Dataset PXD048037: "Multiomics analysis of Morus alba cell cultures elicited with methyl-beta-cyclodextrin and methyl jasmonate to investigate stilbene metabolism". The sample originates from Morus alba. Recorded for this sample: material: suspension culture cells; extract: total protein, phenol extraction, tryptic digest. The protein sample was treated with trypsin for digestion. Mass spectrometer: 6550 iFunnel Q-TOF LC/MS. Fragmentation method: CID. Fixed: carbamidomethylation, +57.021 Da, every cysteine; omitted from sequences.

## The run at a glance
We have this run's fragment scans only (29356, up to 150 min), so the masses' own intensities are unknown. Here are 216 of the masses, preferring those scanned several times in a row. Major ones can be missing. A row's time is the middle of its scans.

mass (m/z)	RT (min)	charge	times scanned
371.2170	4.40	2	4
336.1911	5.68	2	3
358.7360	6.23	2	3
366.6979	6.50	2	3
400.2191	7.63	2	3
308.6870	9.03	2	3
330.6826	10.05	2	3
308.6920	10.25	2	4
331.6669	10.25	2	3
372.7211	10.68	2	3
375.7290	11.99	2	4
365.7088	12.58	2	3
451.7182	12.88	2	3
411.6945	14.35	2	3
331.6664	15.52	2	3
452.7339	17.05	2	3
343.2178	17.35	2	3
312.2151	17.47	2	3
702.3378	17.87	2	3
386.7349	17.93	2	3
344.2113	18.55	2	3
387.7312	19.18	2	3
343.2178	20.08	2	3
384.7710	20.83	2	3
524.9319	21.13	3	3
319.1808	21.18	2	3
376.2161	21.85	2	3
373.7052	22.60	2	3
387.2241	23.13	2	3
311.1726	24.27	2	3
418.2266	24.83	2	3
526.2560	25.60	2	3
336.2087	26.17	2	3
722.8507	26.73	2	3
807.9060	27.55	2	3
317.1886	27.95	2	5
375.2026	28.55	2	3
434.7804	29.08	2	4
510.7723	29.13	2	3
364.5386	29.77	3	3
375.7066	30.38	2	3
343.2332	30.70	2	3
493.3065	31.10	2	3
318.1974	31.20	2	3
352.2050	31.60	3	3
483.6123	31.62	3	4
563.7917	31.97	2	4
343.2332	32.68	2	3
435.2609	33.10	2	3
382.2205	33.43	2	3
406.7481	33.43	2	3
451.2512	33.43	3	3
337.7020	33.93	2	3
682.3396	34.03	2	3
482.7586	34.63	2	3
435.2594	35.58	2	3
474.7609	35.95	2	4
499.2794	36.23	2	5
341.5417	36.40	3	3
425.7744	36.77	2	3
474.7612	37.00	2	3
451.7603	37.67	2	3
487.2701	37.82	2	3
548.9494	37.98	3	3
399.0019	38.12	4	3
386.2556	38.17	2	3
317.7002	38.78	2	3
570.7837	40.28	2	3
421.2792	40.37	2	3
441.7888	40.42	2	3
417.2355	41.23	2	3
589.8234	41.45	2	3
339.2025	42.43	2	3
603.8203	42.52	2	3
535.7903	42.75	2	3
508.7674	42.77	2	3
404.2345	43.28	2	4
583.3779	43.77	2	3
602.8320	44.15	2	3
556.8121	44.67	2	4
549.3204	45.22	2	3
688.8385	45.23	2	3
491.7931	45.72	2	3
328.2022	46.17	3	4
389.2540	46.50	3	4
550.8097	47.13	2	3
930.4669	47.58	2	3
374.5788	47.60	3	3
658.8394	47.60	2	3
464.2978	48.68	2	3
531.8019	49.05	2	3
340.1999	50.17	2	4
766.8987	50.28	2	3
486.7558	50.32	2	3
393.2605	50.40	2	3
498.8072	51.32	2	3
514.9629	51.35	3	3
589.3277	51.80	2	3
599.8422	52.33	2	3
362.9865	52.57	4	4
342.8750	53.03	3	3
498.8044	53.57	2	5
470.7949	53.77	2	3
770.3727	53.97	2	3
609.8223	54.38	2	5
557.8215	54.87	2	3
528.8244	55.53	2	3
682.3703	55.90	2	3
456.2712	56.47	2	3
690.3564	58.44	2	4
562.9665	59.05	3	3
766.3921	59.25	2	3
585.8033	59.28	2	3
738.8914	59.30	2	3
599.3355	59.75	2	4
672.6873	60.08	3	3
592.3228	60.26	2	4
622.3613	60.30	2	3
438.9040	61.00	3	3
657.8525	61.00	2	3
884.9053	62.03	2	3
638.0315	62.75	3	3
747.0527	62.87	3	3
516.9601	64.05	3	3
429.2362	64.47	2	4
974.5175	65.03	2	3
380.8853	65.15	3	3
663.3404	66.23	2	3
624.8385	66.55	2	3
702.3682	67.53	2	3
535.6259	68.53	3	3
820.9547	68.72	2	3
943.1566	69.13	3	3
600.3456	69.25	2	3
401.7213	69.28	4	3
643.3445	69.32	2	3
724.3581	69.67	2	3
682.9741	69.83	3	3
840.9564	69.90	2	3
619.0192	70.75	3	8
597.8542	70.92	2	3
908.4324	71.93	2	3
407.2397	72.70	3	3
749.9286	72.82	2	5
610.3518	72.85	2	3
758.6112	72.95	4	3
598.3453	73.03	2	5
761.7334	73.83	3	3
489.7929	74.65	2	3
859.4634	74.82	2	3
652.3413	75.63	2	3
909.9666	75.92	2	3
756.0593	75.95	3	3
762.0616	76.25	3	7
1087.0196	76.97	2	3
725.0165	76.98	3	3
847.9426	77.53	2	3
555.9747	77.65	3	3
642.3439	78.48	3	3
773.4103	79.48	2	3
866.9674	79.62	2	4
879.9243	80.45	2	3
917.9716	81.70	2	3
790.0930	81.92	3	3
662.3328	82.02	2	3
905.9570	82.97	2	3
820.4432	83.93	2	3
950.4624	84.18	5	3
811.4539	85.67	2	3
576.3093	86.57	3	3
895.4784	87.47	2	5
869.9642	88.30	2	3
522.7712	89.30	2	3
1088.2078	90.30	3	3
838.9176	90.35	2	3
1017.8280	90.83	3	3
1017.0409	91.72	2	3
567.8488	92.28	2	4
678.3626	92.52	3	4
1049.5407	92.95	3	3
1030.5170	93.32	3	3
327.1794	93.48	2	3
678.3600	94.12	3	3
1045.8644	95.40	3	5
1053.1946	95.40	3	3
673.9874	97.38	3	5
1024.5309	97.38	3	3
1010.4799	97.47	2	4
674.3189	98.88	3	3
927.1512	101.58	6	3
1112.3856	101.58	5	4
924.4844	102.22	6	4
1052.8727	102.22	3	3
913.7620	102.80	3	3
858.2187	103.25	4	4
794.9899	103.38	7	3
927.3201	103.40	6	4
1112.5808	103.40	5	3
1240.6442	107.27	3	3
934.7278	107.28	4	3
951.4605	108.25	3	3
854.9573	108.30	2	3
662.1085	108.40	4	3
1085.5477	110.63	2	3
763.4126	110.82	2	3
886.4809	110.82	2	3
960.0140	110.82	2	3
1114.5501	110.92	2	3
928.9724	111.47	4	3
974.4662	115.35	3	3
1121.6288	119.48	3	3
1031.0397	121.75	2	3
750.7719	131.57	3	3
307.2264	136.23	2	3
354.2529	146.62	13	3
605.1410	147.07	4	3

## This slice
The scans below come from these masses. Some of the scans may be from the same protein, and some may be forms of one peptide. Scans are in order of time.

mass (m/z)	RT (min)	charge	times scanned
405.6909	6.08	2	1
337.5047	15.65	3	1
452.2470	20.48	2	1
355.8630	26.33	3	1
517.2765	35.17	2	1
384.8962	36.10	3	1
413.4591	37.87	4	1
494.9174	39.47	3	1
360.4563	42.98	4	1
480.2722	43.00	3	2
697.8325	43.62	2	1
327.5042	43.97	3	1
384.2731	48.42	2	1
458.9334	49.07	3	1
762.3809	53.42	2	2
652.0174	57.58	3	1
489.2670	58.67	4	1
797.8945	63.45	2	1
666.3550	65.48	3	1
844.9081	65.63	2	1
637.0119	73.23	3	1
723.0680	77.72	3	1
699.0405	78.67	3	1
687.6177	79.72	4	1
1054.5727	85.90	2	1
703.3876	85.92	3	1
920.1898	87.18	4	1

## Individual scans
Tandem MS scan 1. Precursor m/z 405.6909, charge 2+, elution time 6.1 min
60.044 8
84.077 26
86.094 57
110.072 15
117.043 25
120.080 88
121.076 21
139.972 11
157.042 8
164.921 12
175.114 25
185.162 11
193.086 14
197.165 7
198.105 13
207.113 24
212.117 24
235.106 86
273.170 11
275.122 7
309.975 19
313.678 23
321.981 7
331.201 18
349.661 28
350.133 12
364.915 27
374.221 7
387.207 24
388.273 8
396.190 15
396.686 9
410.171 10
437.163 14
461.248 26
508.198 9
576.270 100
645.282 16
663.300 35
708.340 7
Matched peaks:
ion	m/z
y4+	461.248
y5+	576.270
y6+	663.300
b2+	235.106
b3+	350.133
b4+	437.163
b5+	508.198
y6-H2O+	645.282
a2+	207.113
p-H2O++	396.686
immonium S	60.044
immonium F	120.080
Candidate sequences: {"FSDSAQR": "95%"}
Protein: VWFA domain-containing protein (L484_023908, W9R5A0, Morus notabilis)

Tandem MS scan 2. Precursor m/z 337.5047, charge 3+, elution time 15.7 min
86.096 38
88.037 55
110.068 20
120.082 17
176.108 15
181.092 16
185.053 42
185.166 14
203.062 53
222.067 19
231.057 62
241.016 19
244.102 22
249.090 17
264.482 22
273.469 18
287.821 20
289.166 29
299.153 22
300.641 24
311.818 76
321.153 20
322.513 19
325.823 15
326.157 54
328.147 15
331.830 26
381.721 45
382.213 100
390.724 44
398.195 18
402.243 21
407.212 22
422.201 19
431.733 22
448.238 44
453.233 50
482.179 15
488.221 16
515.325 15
Matched peaks:
ion	m/z
y3+	402.243
y4+	515.325
y6++	390.724
y7++	448.238
b2+	231.057
y6-NH3++	382.213
a2+	203.062
p-NH3+++	331.830
immonium L/I	86.096
immonium H	110.068
Candidate sequences: {"DDQHILNR": "99%"}
Protein: RNA-binding protein Musashi-2-like protein (L484_009513, W9R476, Morus notabilis)

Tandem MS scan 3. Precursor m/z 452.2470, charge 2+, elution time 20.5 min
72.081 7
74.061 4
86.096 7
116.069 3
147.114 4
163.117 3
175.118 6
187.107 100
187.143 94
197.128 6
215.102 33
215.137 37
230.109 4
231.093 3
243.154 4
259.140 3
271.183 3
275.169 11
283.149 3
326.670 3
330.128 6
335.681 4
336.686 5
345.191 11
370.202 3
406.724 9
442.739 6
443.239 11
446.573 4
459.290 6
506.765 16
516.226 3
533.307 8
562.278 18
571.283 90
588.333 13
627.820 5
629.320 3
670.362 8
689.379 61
Matched peaks:
ion	m/z
y1+	147.114
y2+	275.169
y4+	459.290
y5+	588.333
y6+	689.379
y6++	345.191
b2+	215.102
b5+	516.226
b6+	629.320
y6-NH3++	336.686
a2+	187.107
p-H2O++	443.239
immonium V	72.081
immonium T	74.061
immonium L/I	86.096
Candidate sequences: {"DVTEAIQK": "90%"}
Protein: ERBB-3 BINDING PROTEIN 1 (L484_012024, W9R290, Morus notabilis)

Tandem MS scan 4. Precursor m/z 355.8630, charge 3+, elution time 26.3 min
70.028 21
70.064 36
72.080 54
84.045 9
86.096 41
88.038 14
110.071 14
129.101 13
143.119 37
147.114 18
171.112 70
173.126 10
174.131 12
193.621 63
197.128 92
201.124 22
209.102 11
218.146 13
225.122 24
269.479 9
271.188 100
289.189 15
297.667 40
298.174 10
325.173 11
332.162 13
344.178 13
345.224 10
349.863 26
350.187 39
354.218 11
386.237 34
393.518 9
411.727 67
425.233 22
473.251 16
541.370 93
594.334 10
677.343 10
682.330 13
Matched peaks:
ion	m/z
y1+	147.114
y2+	218.146
y3+	289.189
y4+	386.237
y4++	193.621
y6+	594.334
y6++	297.667
y7++	354.218
y8++	411.727
y1-H2O+	129.101
y2-NH3+	201.124
b2-H2O+	225.122
immonium P	70.064
immonium E-H2O	84.045
immonium L/I	86.096
immonium D	88.038
immonium H	110.071
Candidate sequences: {"ELDIAHPAAK selected as M+1": "75%", "SLHIDNPAAK": "10%"}
Protein: T-complex protein 1 subunit gamma (L484_020407, W9RFH2, Morus notabilis), if the peptide is right

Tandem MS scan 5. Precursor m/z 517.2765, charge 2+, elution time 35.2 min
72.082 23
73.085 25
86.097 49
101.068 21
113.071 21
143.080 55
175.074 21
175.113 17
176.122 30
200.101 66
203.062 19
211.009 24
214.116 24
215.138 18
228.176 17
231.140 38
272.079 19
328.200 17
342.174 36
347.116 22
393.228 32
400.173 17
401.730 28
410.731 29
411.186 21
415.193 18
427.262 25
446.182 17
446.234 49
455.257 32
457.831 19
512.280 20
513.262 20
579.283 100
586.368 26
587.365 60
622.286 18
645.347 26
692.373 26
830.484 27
Matched peaks:
ion	m/z
y5+	579.283
y6+	692.373
y8++	446.234
b2+	143.080
b3+	214.116
b4+	342.174
b5+	455.257
b6+	512.280
a5+	427.262
immonium L/I	86.097
Candidate sequences: {"AAAQIGEAFR": "99%"}
Protein: glycine--tRNA ligase (L484_013137, W9RM55, Morus notabilis)

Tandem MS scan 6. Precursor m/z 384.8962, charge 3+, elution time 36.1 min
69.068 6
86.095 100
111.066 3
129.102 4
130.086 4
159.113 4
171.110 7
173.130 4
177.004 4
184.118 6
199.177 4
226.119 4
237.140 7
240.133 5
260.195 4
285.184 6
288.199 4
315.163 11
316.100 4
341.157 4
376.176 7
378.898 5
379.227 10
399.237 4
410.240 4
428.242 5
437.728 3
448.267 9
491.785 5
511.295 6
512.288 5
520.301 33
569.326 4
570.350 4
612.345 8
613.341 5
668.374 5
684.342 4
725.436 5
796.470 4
Matched peaks:
ion	m/z
y2+	260.195
y4+	511.295
y5+	612.345
y6+	725.436
y7+	796.470
y8++	448.267
y9++	491.785
y10++	520.301
b2+	171.110
b5+	428.242
y1-H2O+	129.102
y1-NH3+	130.086
b3-H2O+	240.133
b5-H2O+	410.240
p-H2O+++	378.898
p-NH3+++	379.227
int GSVA	315.163
immonium L/I	86.095
Candidate sequences: {"IGSVALTNHLK": "99%"}
Protein: D-cysteine desulfhydrase (L484_019346, W9QZC4, Morus notabilis)

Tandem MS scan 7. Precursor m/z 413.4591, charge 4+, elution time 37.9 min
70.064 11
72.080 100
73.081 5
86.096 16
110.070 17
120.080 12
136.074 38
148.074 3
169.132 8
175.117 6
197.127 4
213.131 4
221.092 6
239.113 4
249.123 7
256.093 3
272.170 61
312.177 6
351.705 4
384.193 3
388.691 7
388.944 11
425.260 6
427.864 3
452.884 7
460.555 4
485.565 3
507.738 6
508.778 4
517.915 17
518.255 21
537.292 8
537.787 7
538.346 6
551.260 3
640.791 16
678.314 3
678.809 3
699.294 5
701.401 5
Matched peaks:
ion	m/z
y1+	175.117
y2+	272.170
y12++	678.314
y13+++	485.565
y14+++	517.915
y14++++	388.691
b2+	197.127
b13+++	460.555
a2+	169.132
int HT	239.113
int TF	249.123
immonium P	70.064
immonium V	72.080
immonium H	110.070
immonium F	120.080
y14++++ 13C	388.944
y14+++ 13C	518.255
Candidate sequences: {"VPVHTFGFGANHDPR": "90%"}
Protein: VWFA domain-containing protein (L484_023908, W9R5A0, Morus notabilis)

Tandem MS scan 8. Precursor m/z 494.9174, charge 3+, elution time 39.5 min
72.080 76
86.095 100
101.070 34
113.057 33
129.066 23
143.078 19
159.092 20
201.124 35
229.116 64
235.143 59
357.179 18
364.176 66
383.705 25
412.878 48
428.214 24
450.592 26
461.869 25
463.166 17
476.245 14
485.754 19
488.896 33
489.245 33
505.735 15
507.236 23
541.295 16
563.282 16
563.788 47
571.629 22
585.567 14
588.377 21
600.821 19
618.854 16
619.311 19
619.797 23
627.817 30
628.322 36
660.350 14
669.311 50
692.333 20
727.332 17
Matched peaks:
ion	m/z
y5+	669.311
y7++	428.214
y9++	507.236
y10++	563.788
y11++	627.817
y12++	692.333
b2+	229.116
b3+	357.179
b5+	541.295
b6+	628.322
y11-NH3++	619.311
a2+	201.124
p-NH3+++	489.245
immonium V	72.080
immonium L/I	86.095
immonium Q	101.070
immonium W	159.092
Candidate sequences: {"VEQLASSVGNWHR": "90%"}
Protein: D-cysteine desulfhydrase (L484_019346, W9QZC4, Morus notabilis)

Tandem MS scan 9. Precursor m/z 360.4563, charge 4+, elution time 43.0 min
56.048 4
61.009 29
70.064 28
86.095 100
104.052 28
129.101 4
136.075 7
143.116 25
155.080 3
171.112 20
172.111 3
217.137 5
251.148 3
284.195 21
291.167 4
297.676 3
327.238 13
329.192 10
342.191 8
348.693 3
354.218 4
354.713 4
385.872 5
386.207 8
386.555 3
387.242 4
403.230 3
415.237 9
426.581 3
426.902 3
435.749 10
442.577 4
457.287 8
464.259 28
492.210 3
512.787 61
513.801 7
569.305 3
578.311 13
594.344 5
Matched peaks:
ion	m/z
y3+	329.192
y4+	457.287
y5+	594.344
y5++	297.676
y6++	354.218
y7++	435.749
y8++	464.259
y9++	512.787
y9+++	342.191
y10++	578.311
y10+++	385.872
y12+++	442.577
b2+	171.112
b3+	284.195
b4+	415.237
b6+	569.305
b11+++	403.230
a2+	143.116
a4+	387.242
int PG	155.080
int IH	251.148
immonium P	70.064
immonium L/I	86.095
immonium M	104.052
immonium Y	136.075
Candidate sequences: {"IGIMPGYIHKPGR": "99%"}
Protein: Succinyl-CoA ligase [ADP-forming] subunit alpha-1 (L484_007391, W9QCM0, Morus notabilis)

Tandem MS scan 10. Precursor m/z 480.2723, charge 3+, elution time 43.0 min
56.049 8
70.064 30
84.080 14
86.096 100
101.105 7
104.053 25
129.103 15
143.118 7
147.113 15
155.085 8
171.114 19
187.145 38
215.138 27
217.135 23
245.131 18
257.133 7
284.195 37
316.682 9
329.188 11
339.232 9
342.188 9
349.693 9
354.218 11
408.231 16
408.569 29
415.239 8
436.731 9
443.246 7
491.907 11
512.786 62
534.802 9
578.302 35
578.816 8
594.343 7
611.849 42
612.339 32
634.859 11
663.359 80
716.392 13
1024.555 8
The same neutral mass as scan 9, at another charge and at about the same time. Recurring here: that scan's b2+, b3+, b4+, y3+, y5+, y6++, y9++ and y10++.
Matched peaks:
ion	m/z
y3+	329.188
y5+	594.343
y6++	354.218
y9+	1024.555
y9++	512.786
y10++	578.302
y11++	634.859
y12++	663.359
b2+	171.114
b3+	284.195
b4+	415.239
a2+	143.118
int IM-CO	217.135
int IM	245.131
immonium P	70.064
immonium K-NH3	84.080
immonium L/I	86.096
immonium M	104.053
Candidate sequences: {"IGIMPGYIHKPGR": "99%"}
Protein: Succinyl-CoA ligase [ADP-forming] subunit alpha-1 (L484_007391, W9QCM0, Morus notabilis)

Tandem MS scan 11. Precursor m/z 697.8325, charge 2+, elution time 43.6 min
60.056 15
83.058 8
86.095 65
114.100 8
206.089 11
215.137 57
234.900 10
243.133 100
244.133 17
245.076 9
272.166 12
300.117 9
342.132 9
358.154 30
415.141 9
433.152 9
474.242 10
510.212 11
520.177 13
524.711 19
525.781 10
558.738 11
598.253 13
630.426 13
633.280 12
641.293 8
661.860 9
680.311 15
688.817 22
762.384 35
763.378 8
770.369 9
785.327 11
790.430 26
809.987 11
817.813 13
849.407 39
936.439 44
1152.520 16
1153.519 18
Matched peaks:
ion	m/z
y6+	762.384
y7+	849.407
y8+	936.439
y10+	1152.520
y11++	641.293
b2+	243.133
b3+	358.154
b6+	633.280
a2+	215.137
p-H2O++	688.817
int ED	245.076
int PED	342.132
immonium L/I	86.095
y10+ 13C	1153.519
Candidate sequences: {"IEDTSSPEDVFR": "90%"}
Protein: Large proline-rich protein BAG6 (L484_011666, W9RF91, Morus notabilis)

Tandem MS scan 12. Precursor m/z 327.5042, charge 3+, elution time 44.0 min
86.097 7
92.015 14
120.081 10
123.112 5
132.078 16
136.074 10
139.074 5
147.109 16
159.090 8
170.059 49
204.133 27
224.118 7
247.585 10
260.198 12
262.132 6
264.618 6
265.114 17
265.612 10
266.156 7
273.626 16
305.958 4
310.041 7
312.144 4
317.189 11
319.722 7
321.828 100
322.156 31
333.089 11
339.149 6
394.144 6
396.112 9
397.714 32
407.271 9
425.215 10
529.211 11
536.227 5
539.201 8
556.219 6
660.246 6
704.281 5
Matched peaks:
ion	m/z
y2+	260.198
y3+	407.271
y3++	204.133
y6++	397.714
p-NH3+++	321.828
immonium L/I	86.097
immonium F	120.081
immonium Y	136.074
immonium W	159.090
Candidate sequences: {"WHSYFLK": "80%"}
Protein: glutaminase (L484_007670, W9RH61, Morus notabilis), if the peptide is right

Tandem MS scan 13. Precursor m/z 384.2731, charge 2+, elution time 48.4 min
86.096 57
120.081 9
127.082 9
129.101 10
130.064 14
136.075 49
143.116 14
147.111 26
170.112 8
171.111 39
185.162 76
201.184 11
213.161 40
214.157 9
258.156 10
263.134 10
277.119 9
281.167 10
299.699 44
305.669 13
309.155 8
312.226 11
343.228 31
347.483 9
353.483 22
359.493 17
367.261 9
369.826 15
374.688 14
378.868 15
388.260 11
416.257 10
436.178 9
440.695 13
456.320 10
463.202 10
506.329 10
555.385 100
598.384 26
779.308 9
Matched peaks:
ion	m/z
y1+	147.111
y3+	343.228
y4+	456.320
y5+	555.385
b2+	213.161
b3+	312.226
y1-H2O+	129.101
a2+	185.162
immonium L/I	86.096
Candidate sequences: {"LVVIPVK": "90%"}
Protein: glycine--tRNA ligase (L484_013137, W9RM55, Morus notabilis)

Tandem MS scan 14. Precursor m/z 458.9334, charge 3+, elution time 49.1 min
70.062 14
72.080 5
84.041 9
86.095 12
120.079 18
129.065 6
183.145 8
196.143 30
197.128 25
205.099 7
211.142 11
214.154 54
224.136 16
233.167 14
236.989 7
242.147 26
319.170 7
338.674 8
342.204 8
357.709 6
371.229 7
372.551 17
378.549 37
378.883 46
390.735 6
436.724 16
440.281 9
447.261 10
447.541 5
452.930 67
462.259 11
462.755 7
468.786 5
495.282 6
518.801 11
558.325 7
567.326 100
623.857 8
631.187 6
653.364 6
Matched peaks:
ion	m/z
y9++	462.259
y10++	518.801
y11++	567.326
y12++	623.857
b2+	242.147
y11-H2O++	558.325
b2-H2O+	224.136
a2+	214.154
p-H2O+++	452.930
int IP	211.142
int SIIG	371.229
immonium P	70.062
immonium L/I	86.095
Candidate sequences: {"QIPLSGPHSIIGR": "90%"}
Protein: superoxide dismutase (L484_010230, W9RSS6, Morus notabilis)

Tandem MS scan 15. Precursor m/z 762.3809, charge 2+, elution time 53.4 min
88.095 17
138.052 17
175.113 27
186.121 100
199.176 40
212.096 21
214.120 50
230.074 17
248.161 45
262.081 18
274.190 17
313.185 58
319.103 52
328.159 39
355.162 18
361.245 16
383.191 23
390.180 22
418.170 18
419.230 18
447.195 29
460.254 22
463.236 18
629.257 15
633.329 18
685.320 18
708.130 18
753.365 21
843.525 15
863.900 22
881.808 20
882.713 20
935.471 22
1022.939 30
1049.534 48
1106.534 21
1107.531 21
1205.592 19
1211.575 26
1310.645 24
Matched peaks:
ion	m/z
y2+	248.161
y3+	361.245
y9+	935.471
y11+	1211.575
y12+	1310.645
b2+	214.120
b3+	313.185
b4+	460.254
a2+	186.121
Candidate sequences: {"NVVFEADSDSVLTK": "90%"}
Protein: Fe-S metabolism associated domain-containing protein (L484_020221, W9SBQ9, Morus notabilis)

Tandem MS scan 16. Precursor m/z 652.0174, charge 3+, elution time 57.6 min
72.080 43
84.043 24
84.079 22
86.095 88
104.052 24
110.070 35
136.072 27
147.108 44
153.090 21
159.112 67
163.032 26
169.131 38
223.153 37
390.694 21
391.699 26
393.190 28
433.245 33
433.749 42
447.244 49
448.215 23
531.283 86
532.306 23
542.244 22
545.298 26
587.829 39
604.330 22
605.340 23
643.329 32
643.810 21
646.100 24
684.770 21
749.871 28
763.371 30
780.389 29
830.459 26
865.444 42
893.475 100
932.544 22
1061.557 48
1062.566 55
Matched peaks:
ion	m/z
y6+	604.330
y8+	865.444
y10+	1061.557
y10++	531.283
y11++	587.829
b8+	780.389
b9+	893.475
b9++	447.244
b11++	545.298
b8-NH3+	763.371
int VFNS	448.215
immonium V	72.080
immonium E-H2O	84.043
immonium K-NH3	84.079
immonium L/I	86.095
immonium H	110.070
y10+ 13C	1062.566
Candidate sequences: {"KGGTEHLGLPVFNSVAEAK": "60%"}
Protein: Succinyl-CoA ligase [ADP-forming] subunit alpha-1 (L484_007391, W9QCM0, Morus notabilis), if the peptide is right

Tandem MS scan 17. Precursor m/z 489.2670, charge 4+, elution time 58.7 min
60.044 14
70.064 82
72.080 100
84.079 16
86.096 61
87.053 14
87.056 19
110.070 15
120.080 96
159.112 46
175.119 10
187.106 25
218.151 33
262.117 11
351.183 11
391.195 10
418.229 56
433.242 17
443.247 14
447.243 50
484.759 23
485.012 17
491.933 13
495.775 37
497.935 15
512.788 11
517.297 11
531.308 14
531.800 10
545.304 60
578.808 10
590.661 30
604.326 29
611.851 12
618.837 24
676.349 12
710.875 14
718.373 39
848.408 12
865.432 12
Matched peaks:
ion	m/z
y2+	218.151
y4+	418.229
y5+	517.297
y6+	604.326
y7+	718.373
y8+	865.432
b9++	447.243
b10++	495.775
b11++	545.304
b12++	618.837
y7-NH3++	351.183
y8-NH3+	848.408
b14-NH3++	710.875
p-H2O++++	484.759
p-NH3++++	485.012
int SV-CO	159.112
int SV	187.106
int FN	262.117
immonium S	60.044
immonium P	70.064
immonium V	72.080
immonium K-NH3	84.079
immonium L/I	86.096
immonium N	87.056
immonium H	110.070
immonium F	120.080
Candidate sequences: {"KGGTEHLGLPVFNSVAEAK": "90%"}
Protein: Succinyl-CoA ligase [ADP-forming] subunit alpha-1 (L484_007391, W9QCM0, Morus notabilis)

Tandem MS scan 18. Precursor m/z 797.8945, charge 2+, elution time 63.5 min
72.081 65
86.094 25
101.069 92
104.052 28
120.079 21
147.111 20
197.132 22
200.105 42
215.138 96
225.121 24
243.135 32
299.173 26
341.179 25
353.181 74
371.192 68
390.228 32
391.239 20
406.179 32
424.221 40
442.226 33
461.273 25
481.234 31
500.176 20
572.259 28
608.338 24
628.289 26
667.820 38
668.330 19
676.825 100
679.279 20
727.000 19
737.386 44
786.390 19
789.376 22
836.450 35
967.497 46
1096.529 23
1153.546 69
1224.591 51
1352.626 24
Matched peaks:
ion	m/z
y1+	147.111
y4+	390.228
y5+	461.273
y6+	608.338
y7+	737.386
y8+	836.450
y9+	967.497
y10+	1096.529
y11+	1153.546
y12+	1224.591
y13+	1352.626
y13++	676.825
b2+	243.135
b3+	371.192
b4+	442.226
b6+	628.289
y13-H2O++	667.820
b2-H2O+	225.121
b3-H2O+	353.181
b4-H2O+	424.221
b5-H2O+	481.234
a2+	215.138
p-NH3++	789.376
immonium V	72.081
immonium L/I	86.094
immonium M	104.052
immonium F	120.079
Candidate sequences: {"EIQAGEMVEFASGVK": "99%"}
Protein: ATP synthase subunit alpha (atp1, A0A411GRW3, Morus notabilis)

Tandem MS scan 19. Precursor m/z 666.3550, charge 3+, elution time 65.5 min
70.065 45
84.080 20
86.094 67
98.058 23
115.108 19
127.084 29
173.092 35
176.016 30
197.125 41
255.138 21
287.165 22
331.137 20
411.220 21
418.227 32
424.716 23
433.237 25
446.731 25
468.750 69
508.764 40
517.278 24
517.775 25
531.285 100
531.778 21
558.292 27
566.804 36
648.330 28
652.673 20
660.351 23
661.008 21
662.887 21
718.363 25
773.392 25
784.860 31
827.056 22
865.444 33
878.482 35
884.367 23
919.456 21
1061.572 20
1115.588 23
Matched peaks:
ion	m/z
y4+	418.227
y7+	718.363
y8+	865.444
y10+	1061.572
y10++	531.285
b9++	468.750
b10++	517.278
b11++	566.804
y8-NH3++	424.716
b9-NH3+	919.456
b10-NH3++	508.764
b11-NH3+	1115.588
b11-NH3++	558.292
p-H2O+++	660.351
immonium P	70.065
immonium K-NH3	84.080
immonium L/I	86.094
b10++ 13C	517.775
Candidate sequences: {"K(carb)GGTEHLGLPVFNSVAEAK": "25%", "(carb)-KGGTEHLGLPVFNSVAEAK": "10%"}
Protein: Succinyl-CoA ligase [ADP-forming] subunit alpha-1 (L484_007391, W9QCM0, Morus notabilis), if the peptide is right

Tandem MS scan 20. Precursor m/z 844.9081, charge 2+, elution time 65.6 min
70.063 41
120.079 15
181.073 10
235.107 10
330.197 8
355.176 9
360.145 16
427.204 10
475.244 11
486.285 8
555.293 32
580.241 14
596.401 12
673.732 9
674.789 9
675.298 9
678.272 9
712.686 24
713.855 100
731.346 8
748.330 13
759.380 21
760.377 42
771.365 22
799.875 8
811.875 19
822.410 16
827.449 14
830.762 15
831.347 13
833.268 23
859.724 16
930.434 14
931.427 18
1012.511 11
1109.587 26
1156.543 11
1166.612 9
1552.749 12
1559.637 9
Matched peaks:
ion	m/z
y7+	759.380
y10+	1012.511
y11+	1109.587
y11++	555.293
y12+	1166.612
y14++	713.855
y15++	771.365
b5+	580.241
b9+	930.434
a2+	235.107
immonium P	70.063
immonium F	120.079
Candidate sequences: {"FDPYGPPGVPGFEPGR": "90%"}
Protein: PI31 proteasome regulator N-terminal domain-containing protein (L484_016942, W9QN69, Morus notabilis)

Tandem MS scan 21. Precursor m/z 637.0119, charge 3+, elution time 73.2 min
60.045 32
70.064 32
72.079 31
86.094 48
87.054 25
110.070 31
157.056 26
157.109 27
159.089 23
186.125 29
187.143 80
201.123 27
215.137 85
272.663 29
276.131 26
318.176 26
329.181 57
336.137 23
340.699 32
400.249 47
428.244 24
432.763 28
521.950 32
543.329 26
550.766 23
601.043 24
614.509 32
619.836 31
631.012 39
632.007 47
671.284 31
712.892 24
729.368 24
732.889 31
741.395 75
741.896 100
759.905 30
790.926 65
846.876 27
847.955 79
Matched peaks:
ion	m/z
y5+	543.329
y6++	340.699
y8++	432.763
y13++	712.892
y14++	741.395
y15++	790.926
y16++	847.955
b2+	215.137
b3+	329.181
b4+	428.244
y1-H2O+	157.109
y14-NH3++	732.889
a2+	187.143
p-H2O+++	631.012
immonium P	70.064
immonium V	72.079
immonium L/I	86.094
immonium H	110.070
y14++ 13C	741.896
Candidate sequences: {"TLNVGQEVFGALHPTAVR": "90%"}
Protein: Reticulon-4-interacting protein 1 (L484_012169, W9RFJ4, Morus notabilis)

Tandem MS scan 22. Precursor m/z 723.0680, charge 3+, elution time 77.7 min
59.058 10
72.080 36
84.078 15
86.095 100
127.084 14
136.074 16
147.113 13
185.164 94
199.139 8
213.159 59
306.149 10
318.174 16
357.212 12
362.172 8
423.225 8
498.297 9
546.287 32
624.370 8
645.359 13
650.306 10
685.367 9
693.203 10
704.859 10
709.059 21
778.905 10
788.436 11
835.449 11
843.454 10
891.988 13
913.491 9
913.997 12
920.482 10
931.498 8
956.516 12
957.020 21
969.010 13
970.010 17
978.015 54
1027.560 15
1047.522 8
Matched peaks:
ion	m/z
y1+	147.113
y3+	318.174
y5+	546.287
y6+	645.359
y8+	920.482
y13++	778.905
y14++	835.449
y16++	913.491
y17++	978.015
y18++	1027.560
y18+++	685.367
b2+	213.159
b5+	498.297
b11++	624.370
y17-H2O++	969.010
a2+	185.164
int GVLS	357.212
immonium V	72.080
immonium L/I	86.095
y16++ 13C	913.997
Candidate sequences: {"IVEGVLSHQLK(carb)QFVIDGNK": "70%"}
Protein: ERBB-3 BINDING PROTEIN 1 (L484_012024, W9R290, Morus notabilis), if the peptide is right

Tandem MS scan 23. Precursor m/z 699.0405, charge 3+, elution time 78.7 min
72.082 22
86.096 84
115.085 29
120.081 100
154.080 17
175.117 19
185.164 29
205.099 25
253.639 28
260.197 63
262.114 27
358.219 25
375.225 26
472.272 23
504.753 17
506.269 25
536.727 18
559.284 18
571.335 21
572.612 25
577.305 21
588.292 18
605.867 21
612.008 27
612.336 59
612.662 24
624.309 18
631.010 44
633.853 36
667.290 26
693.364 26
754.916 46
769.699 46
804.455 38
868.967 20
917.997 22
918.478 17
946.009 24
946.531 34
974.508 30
Matched peaks:
ion	m/z
y2+	260.197
y3+	375.225
y4+	472.272
y5+	571.335
y10++	577.305
y11++	633.853
y13++	754.916
y14++	804.455
y15++	868.967
y17++	946.009
y17+++	631.010
y18++	974.508
b2+	205.099
b3+	262.114
b17++	918.478
p-NH3+++	693.364
immonium V	72.082
immonium L/I	86.096
immonium F	120.081
Candidate sequences: {"FGGPEVLELRPDVDVPDLK": "99%"}
Protein: Reticulon-4-interacting protein 1 (L484_012169, W9RFJ4, Morus notabilis)

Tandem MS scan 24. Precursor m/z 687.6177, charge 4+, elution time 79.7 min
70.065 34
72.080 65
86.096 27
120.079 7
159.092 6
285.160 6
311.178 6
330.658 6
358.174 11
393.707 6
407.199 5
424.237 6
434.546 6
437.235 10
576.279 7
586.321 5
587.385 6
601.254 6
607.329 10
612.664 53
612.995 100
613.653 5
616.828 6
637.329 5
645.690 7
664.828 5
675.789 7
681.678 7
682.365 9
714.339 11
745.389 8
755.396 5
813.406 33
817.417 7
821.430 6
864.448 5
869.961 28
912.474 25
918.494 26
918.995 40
Matched peaks:
ion	m/z
y5+	637.329
y7+	864.448
y15++	821.430
y16++	869.961
y17++	918.494
y17+++	612.664
y18+++	645.690
b5+	601.254
b6+	714.339
b7+	813.406
b8+	912.474
immonium P	70.065
immonium V	72.080
immonium L/I	86.096
immonium F	120.079
y17+++ 13C	612.995
y17++ 13C	918.995
Candidate sequences: {"AFHNMLVVPPGSGIVHQVNLEYLGR": "90%"}
Protein: Aconitate hydratase (L484_001993, W9RLC6, Morus notabilis)

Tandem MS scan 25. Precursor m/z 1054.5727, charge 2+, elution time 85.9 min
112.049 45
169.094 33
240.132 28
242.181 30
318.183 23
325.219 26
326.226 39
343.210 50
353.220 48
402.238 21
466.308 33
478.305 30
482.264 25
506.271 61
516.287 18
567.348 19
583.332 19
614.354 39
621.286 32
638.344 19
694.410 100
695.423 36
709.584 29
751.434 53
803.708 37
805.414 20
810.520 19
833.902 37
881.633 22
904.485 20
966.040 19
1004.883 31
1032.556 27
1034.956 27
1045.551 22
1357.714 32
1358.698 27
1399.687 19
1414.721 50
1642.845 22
Matched peaks:
ion	m/z
y3+	343.210
y4+	506.271
y7+	805.414
y8+	904.485
y9+	1032.556
y12+	1357.714
y13+	1414.721
y15+	1642.845
b2+	169.094
b3+	240.132
b4+	353.220
b5+	466.308
b7+	694.410
b8+	751.434
p-H2O++	1045.551
Candidate sequences: {"APAILEVGPEVQVLADYPAR": "99%"}
Protein: glutaminase (L484_007670, W9RH61, Morus notabilis)

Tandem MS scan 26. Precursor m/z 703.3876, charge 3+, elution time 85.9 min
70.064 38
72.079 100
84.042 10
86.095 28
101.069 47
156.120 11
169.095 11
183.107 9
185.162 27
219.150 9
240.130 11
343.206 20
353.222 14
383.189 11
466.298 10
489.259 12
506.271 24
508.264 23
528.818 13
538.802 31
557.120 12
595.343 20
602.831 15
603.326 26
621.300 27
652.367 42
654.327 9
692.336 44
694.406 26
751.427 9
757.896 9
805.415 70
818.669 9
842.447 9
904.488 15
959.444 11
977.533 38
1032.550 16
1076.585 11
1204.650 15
The same neutral mass as scan 25, at another charge and at about the same time. Shared peaks include scan 25's b5+, b7+, b8+, y3+, y4+, y7+, y8+ and y9+.
Matched peaks:
ion	m/z
y3+	343.206
y4+	506.271
y5+	621.300
y6+	692.336
y7+	805.415
y8+	904.488
y9+	1032.550
b2+	169.095
b3+	240.130
b4+	353.222
b5+	466.298
b6+	595.343
b7+	694.406
b8+	751.427
b10+	977.533
b11+	1076.585
b12+	1204.650
y9-NH3++	508.264
int EVGP	383.189
immonium P	70.064
immonium V	72.079
immonium L/I	86.095
immonium Q	101.069
Candidate sequences: {"APAILEVGPEVQVLADYPAR": "98%"}
Protein: glutaminase (L484_007670, W9RH61, Morus notabilis)

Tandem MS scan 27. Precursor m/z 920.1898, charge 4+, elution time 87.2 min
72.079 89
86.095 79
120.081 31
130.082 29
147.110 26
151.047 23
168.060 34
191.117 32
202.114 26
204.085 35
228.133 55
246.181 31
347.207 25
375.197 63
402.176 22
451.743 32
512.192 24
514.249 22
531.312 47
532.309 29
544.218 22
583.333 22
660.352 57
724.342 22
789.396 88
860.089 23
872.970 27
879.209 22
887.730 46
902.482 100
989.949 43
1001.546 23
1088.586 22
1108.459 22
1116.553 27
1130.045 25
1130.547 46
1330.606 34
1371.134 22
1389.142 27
Matched peaks: no assignments
Candidate sequences: unidentified

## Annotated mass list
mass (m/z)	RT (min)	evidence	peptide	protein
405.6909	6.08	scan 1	FSDSAQR	VWFA domain-containing protein (W9R5A0)
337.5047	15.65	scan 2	DDQHILNR	RNA-binding protein Musashi-2-like protein (W9R476)
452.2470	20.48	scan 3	DVTEAIQK	ERBB-3 BINDING PROTEIN 1 (W9R290)
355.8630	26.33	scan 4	ELDIAHPAAK selected as M+1 (uncertain)	T-complex protein 1 subunit gamma (W9RFH2), if the peptide is right
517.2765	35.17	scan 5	AAAQIGEAFR	glycine--tRNA ligase (W9RM55)
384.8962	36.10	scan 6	IGSVALTNHLK	D-cysteine desulfhydrase (W9QZC4)
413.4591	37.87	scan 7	VPVHTFGFGANHDPR	VWFA domain-containing protein (W9R5A0)
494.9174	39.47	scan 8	VEQLASSVGNWHR	D-cysteine desulfhydrase (W9QZC4)
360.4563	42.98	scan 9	IGIMPGYIHKPGR	Succinyl-CoA ligase [ADP-forming] subunit alpha-1 (W9QCM0)
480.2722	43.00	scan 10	IGIMPGYIHKPGR	Succinyl-CoA ligase [ADP-forming] subunit alpha-1 (W9QCM0)
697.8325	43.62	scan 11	IEDTSSPEDVFR	Large proline-rich protein BAG6 (W9RF91)
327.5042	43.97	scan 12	WHSYFLK (uncertain)	glutaminase (W9RH61), if the peptide is right
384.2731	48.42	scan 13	LVVIPVK	glycine--tRNA ligase (W9RM55)
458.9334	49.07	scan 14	QIPLSGPHSIIGR	superoxide dismutase (W9RSS6)
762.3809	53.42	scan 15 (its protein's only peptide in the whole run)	NVVFEADSDSVLTK	Fe-S metabolism associated domain-containing protein (W9SBQ9) (rests on one peptide)
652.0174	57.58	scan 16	KGGTEHLGLPVFNSVAEAK (uncertain)	Succinyl-CoA ligase [ADP-forming] subunit alpha-1 (W9QCM0), if the peptide is right
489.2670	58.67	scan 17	KGGTEHLGLPVFNSVAEAK	Succinyl-CoA ligase [ADP-forming] subunit alpha-1 (W9QCM0)
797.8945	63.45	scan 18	EIQAGEMVEFASGVK	atp1
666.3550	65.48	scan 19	K(carb)GGTEHLGLPVFNSVAEAK (only a guess)	Succinyl-CoA ligase [ADP-forming] subunit alpha-1 (W9QCM0), if the peptide is right
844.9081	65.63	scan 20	FDPYGPPGVPGFEPGR	PI31 proteasome regulator N-terminal domain-containing protein (W9QN69)
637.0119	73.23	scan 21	TLNVGQEVFGALHPTAVR	Reticulon-4-interacting protein 1 (W9RFJ4)
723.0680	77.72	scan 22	IVEGVLSHQLK(carb)QFVIDGNK (uncertain)	ERBB-3 BINDING PROTEIN 1 (W9R290), if the peptide is right
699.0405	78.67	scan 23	FGGPEVLELRPDVDVPDLK	Reticulon-4-interacting protein 1 (W9RFJ4)
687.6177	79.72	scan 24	AFHNMLVVPPGSGIVHQVNLEYLGR	Aconitate hydratase (W9RLC6)
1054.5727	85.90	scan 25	APAILEVGPEVQVLADYPAR	glutaminase (W9RH61)
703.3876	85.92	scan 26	APAILEVGPEVQVLADYPAR	glutaminase (W9RH61)
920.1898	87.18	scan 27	unlabelled	-

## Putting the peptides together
- Scans 1 and 7: 2 peptides of VWFA domain-containing protein (L484_023908, W9R5A0, Morus notabilis). These scans cover residues 108-114 and 189-203 of its 524 residues.
- Scans 5 and 13: 2 peptides of glycine--tRNA ligase (L484_013137, W9RM55, Morus notabilis). These scans cover residues 281-290 and 454-460 of its 693 residues.
- Scans 6 and 8: 2 peptides of D-cysteine desulfhydrase (L484_019346, W9QZC4, Morus notabilis). These scans cover residues 161-171 and 352-364 of its 381 residues.
- Scans 9, 10 and 17: 2 peptides of Succinyl-CoA ligase [ADP-forming] subunit alpha-1 (L484_007391, W9QCM0, Morus notabilis). These scans cover residues 82-100 and 175-187 of its 273 residues. Scans 16 and 19 may belong here too.
- Scans 21 and 23: 2 peptides of Reticulon-4-interacting protein 1 (L484_012169, W9RFJ4, Morus notabilis). These scans cover residues 45-63 and 117-134 of its 388 residues.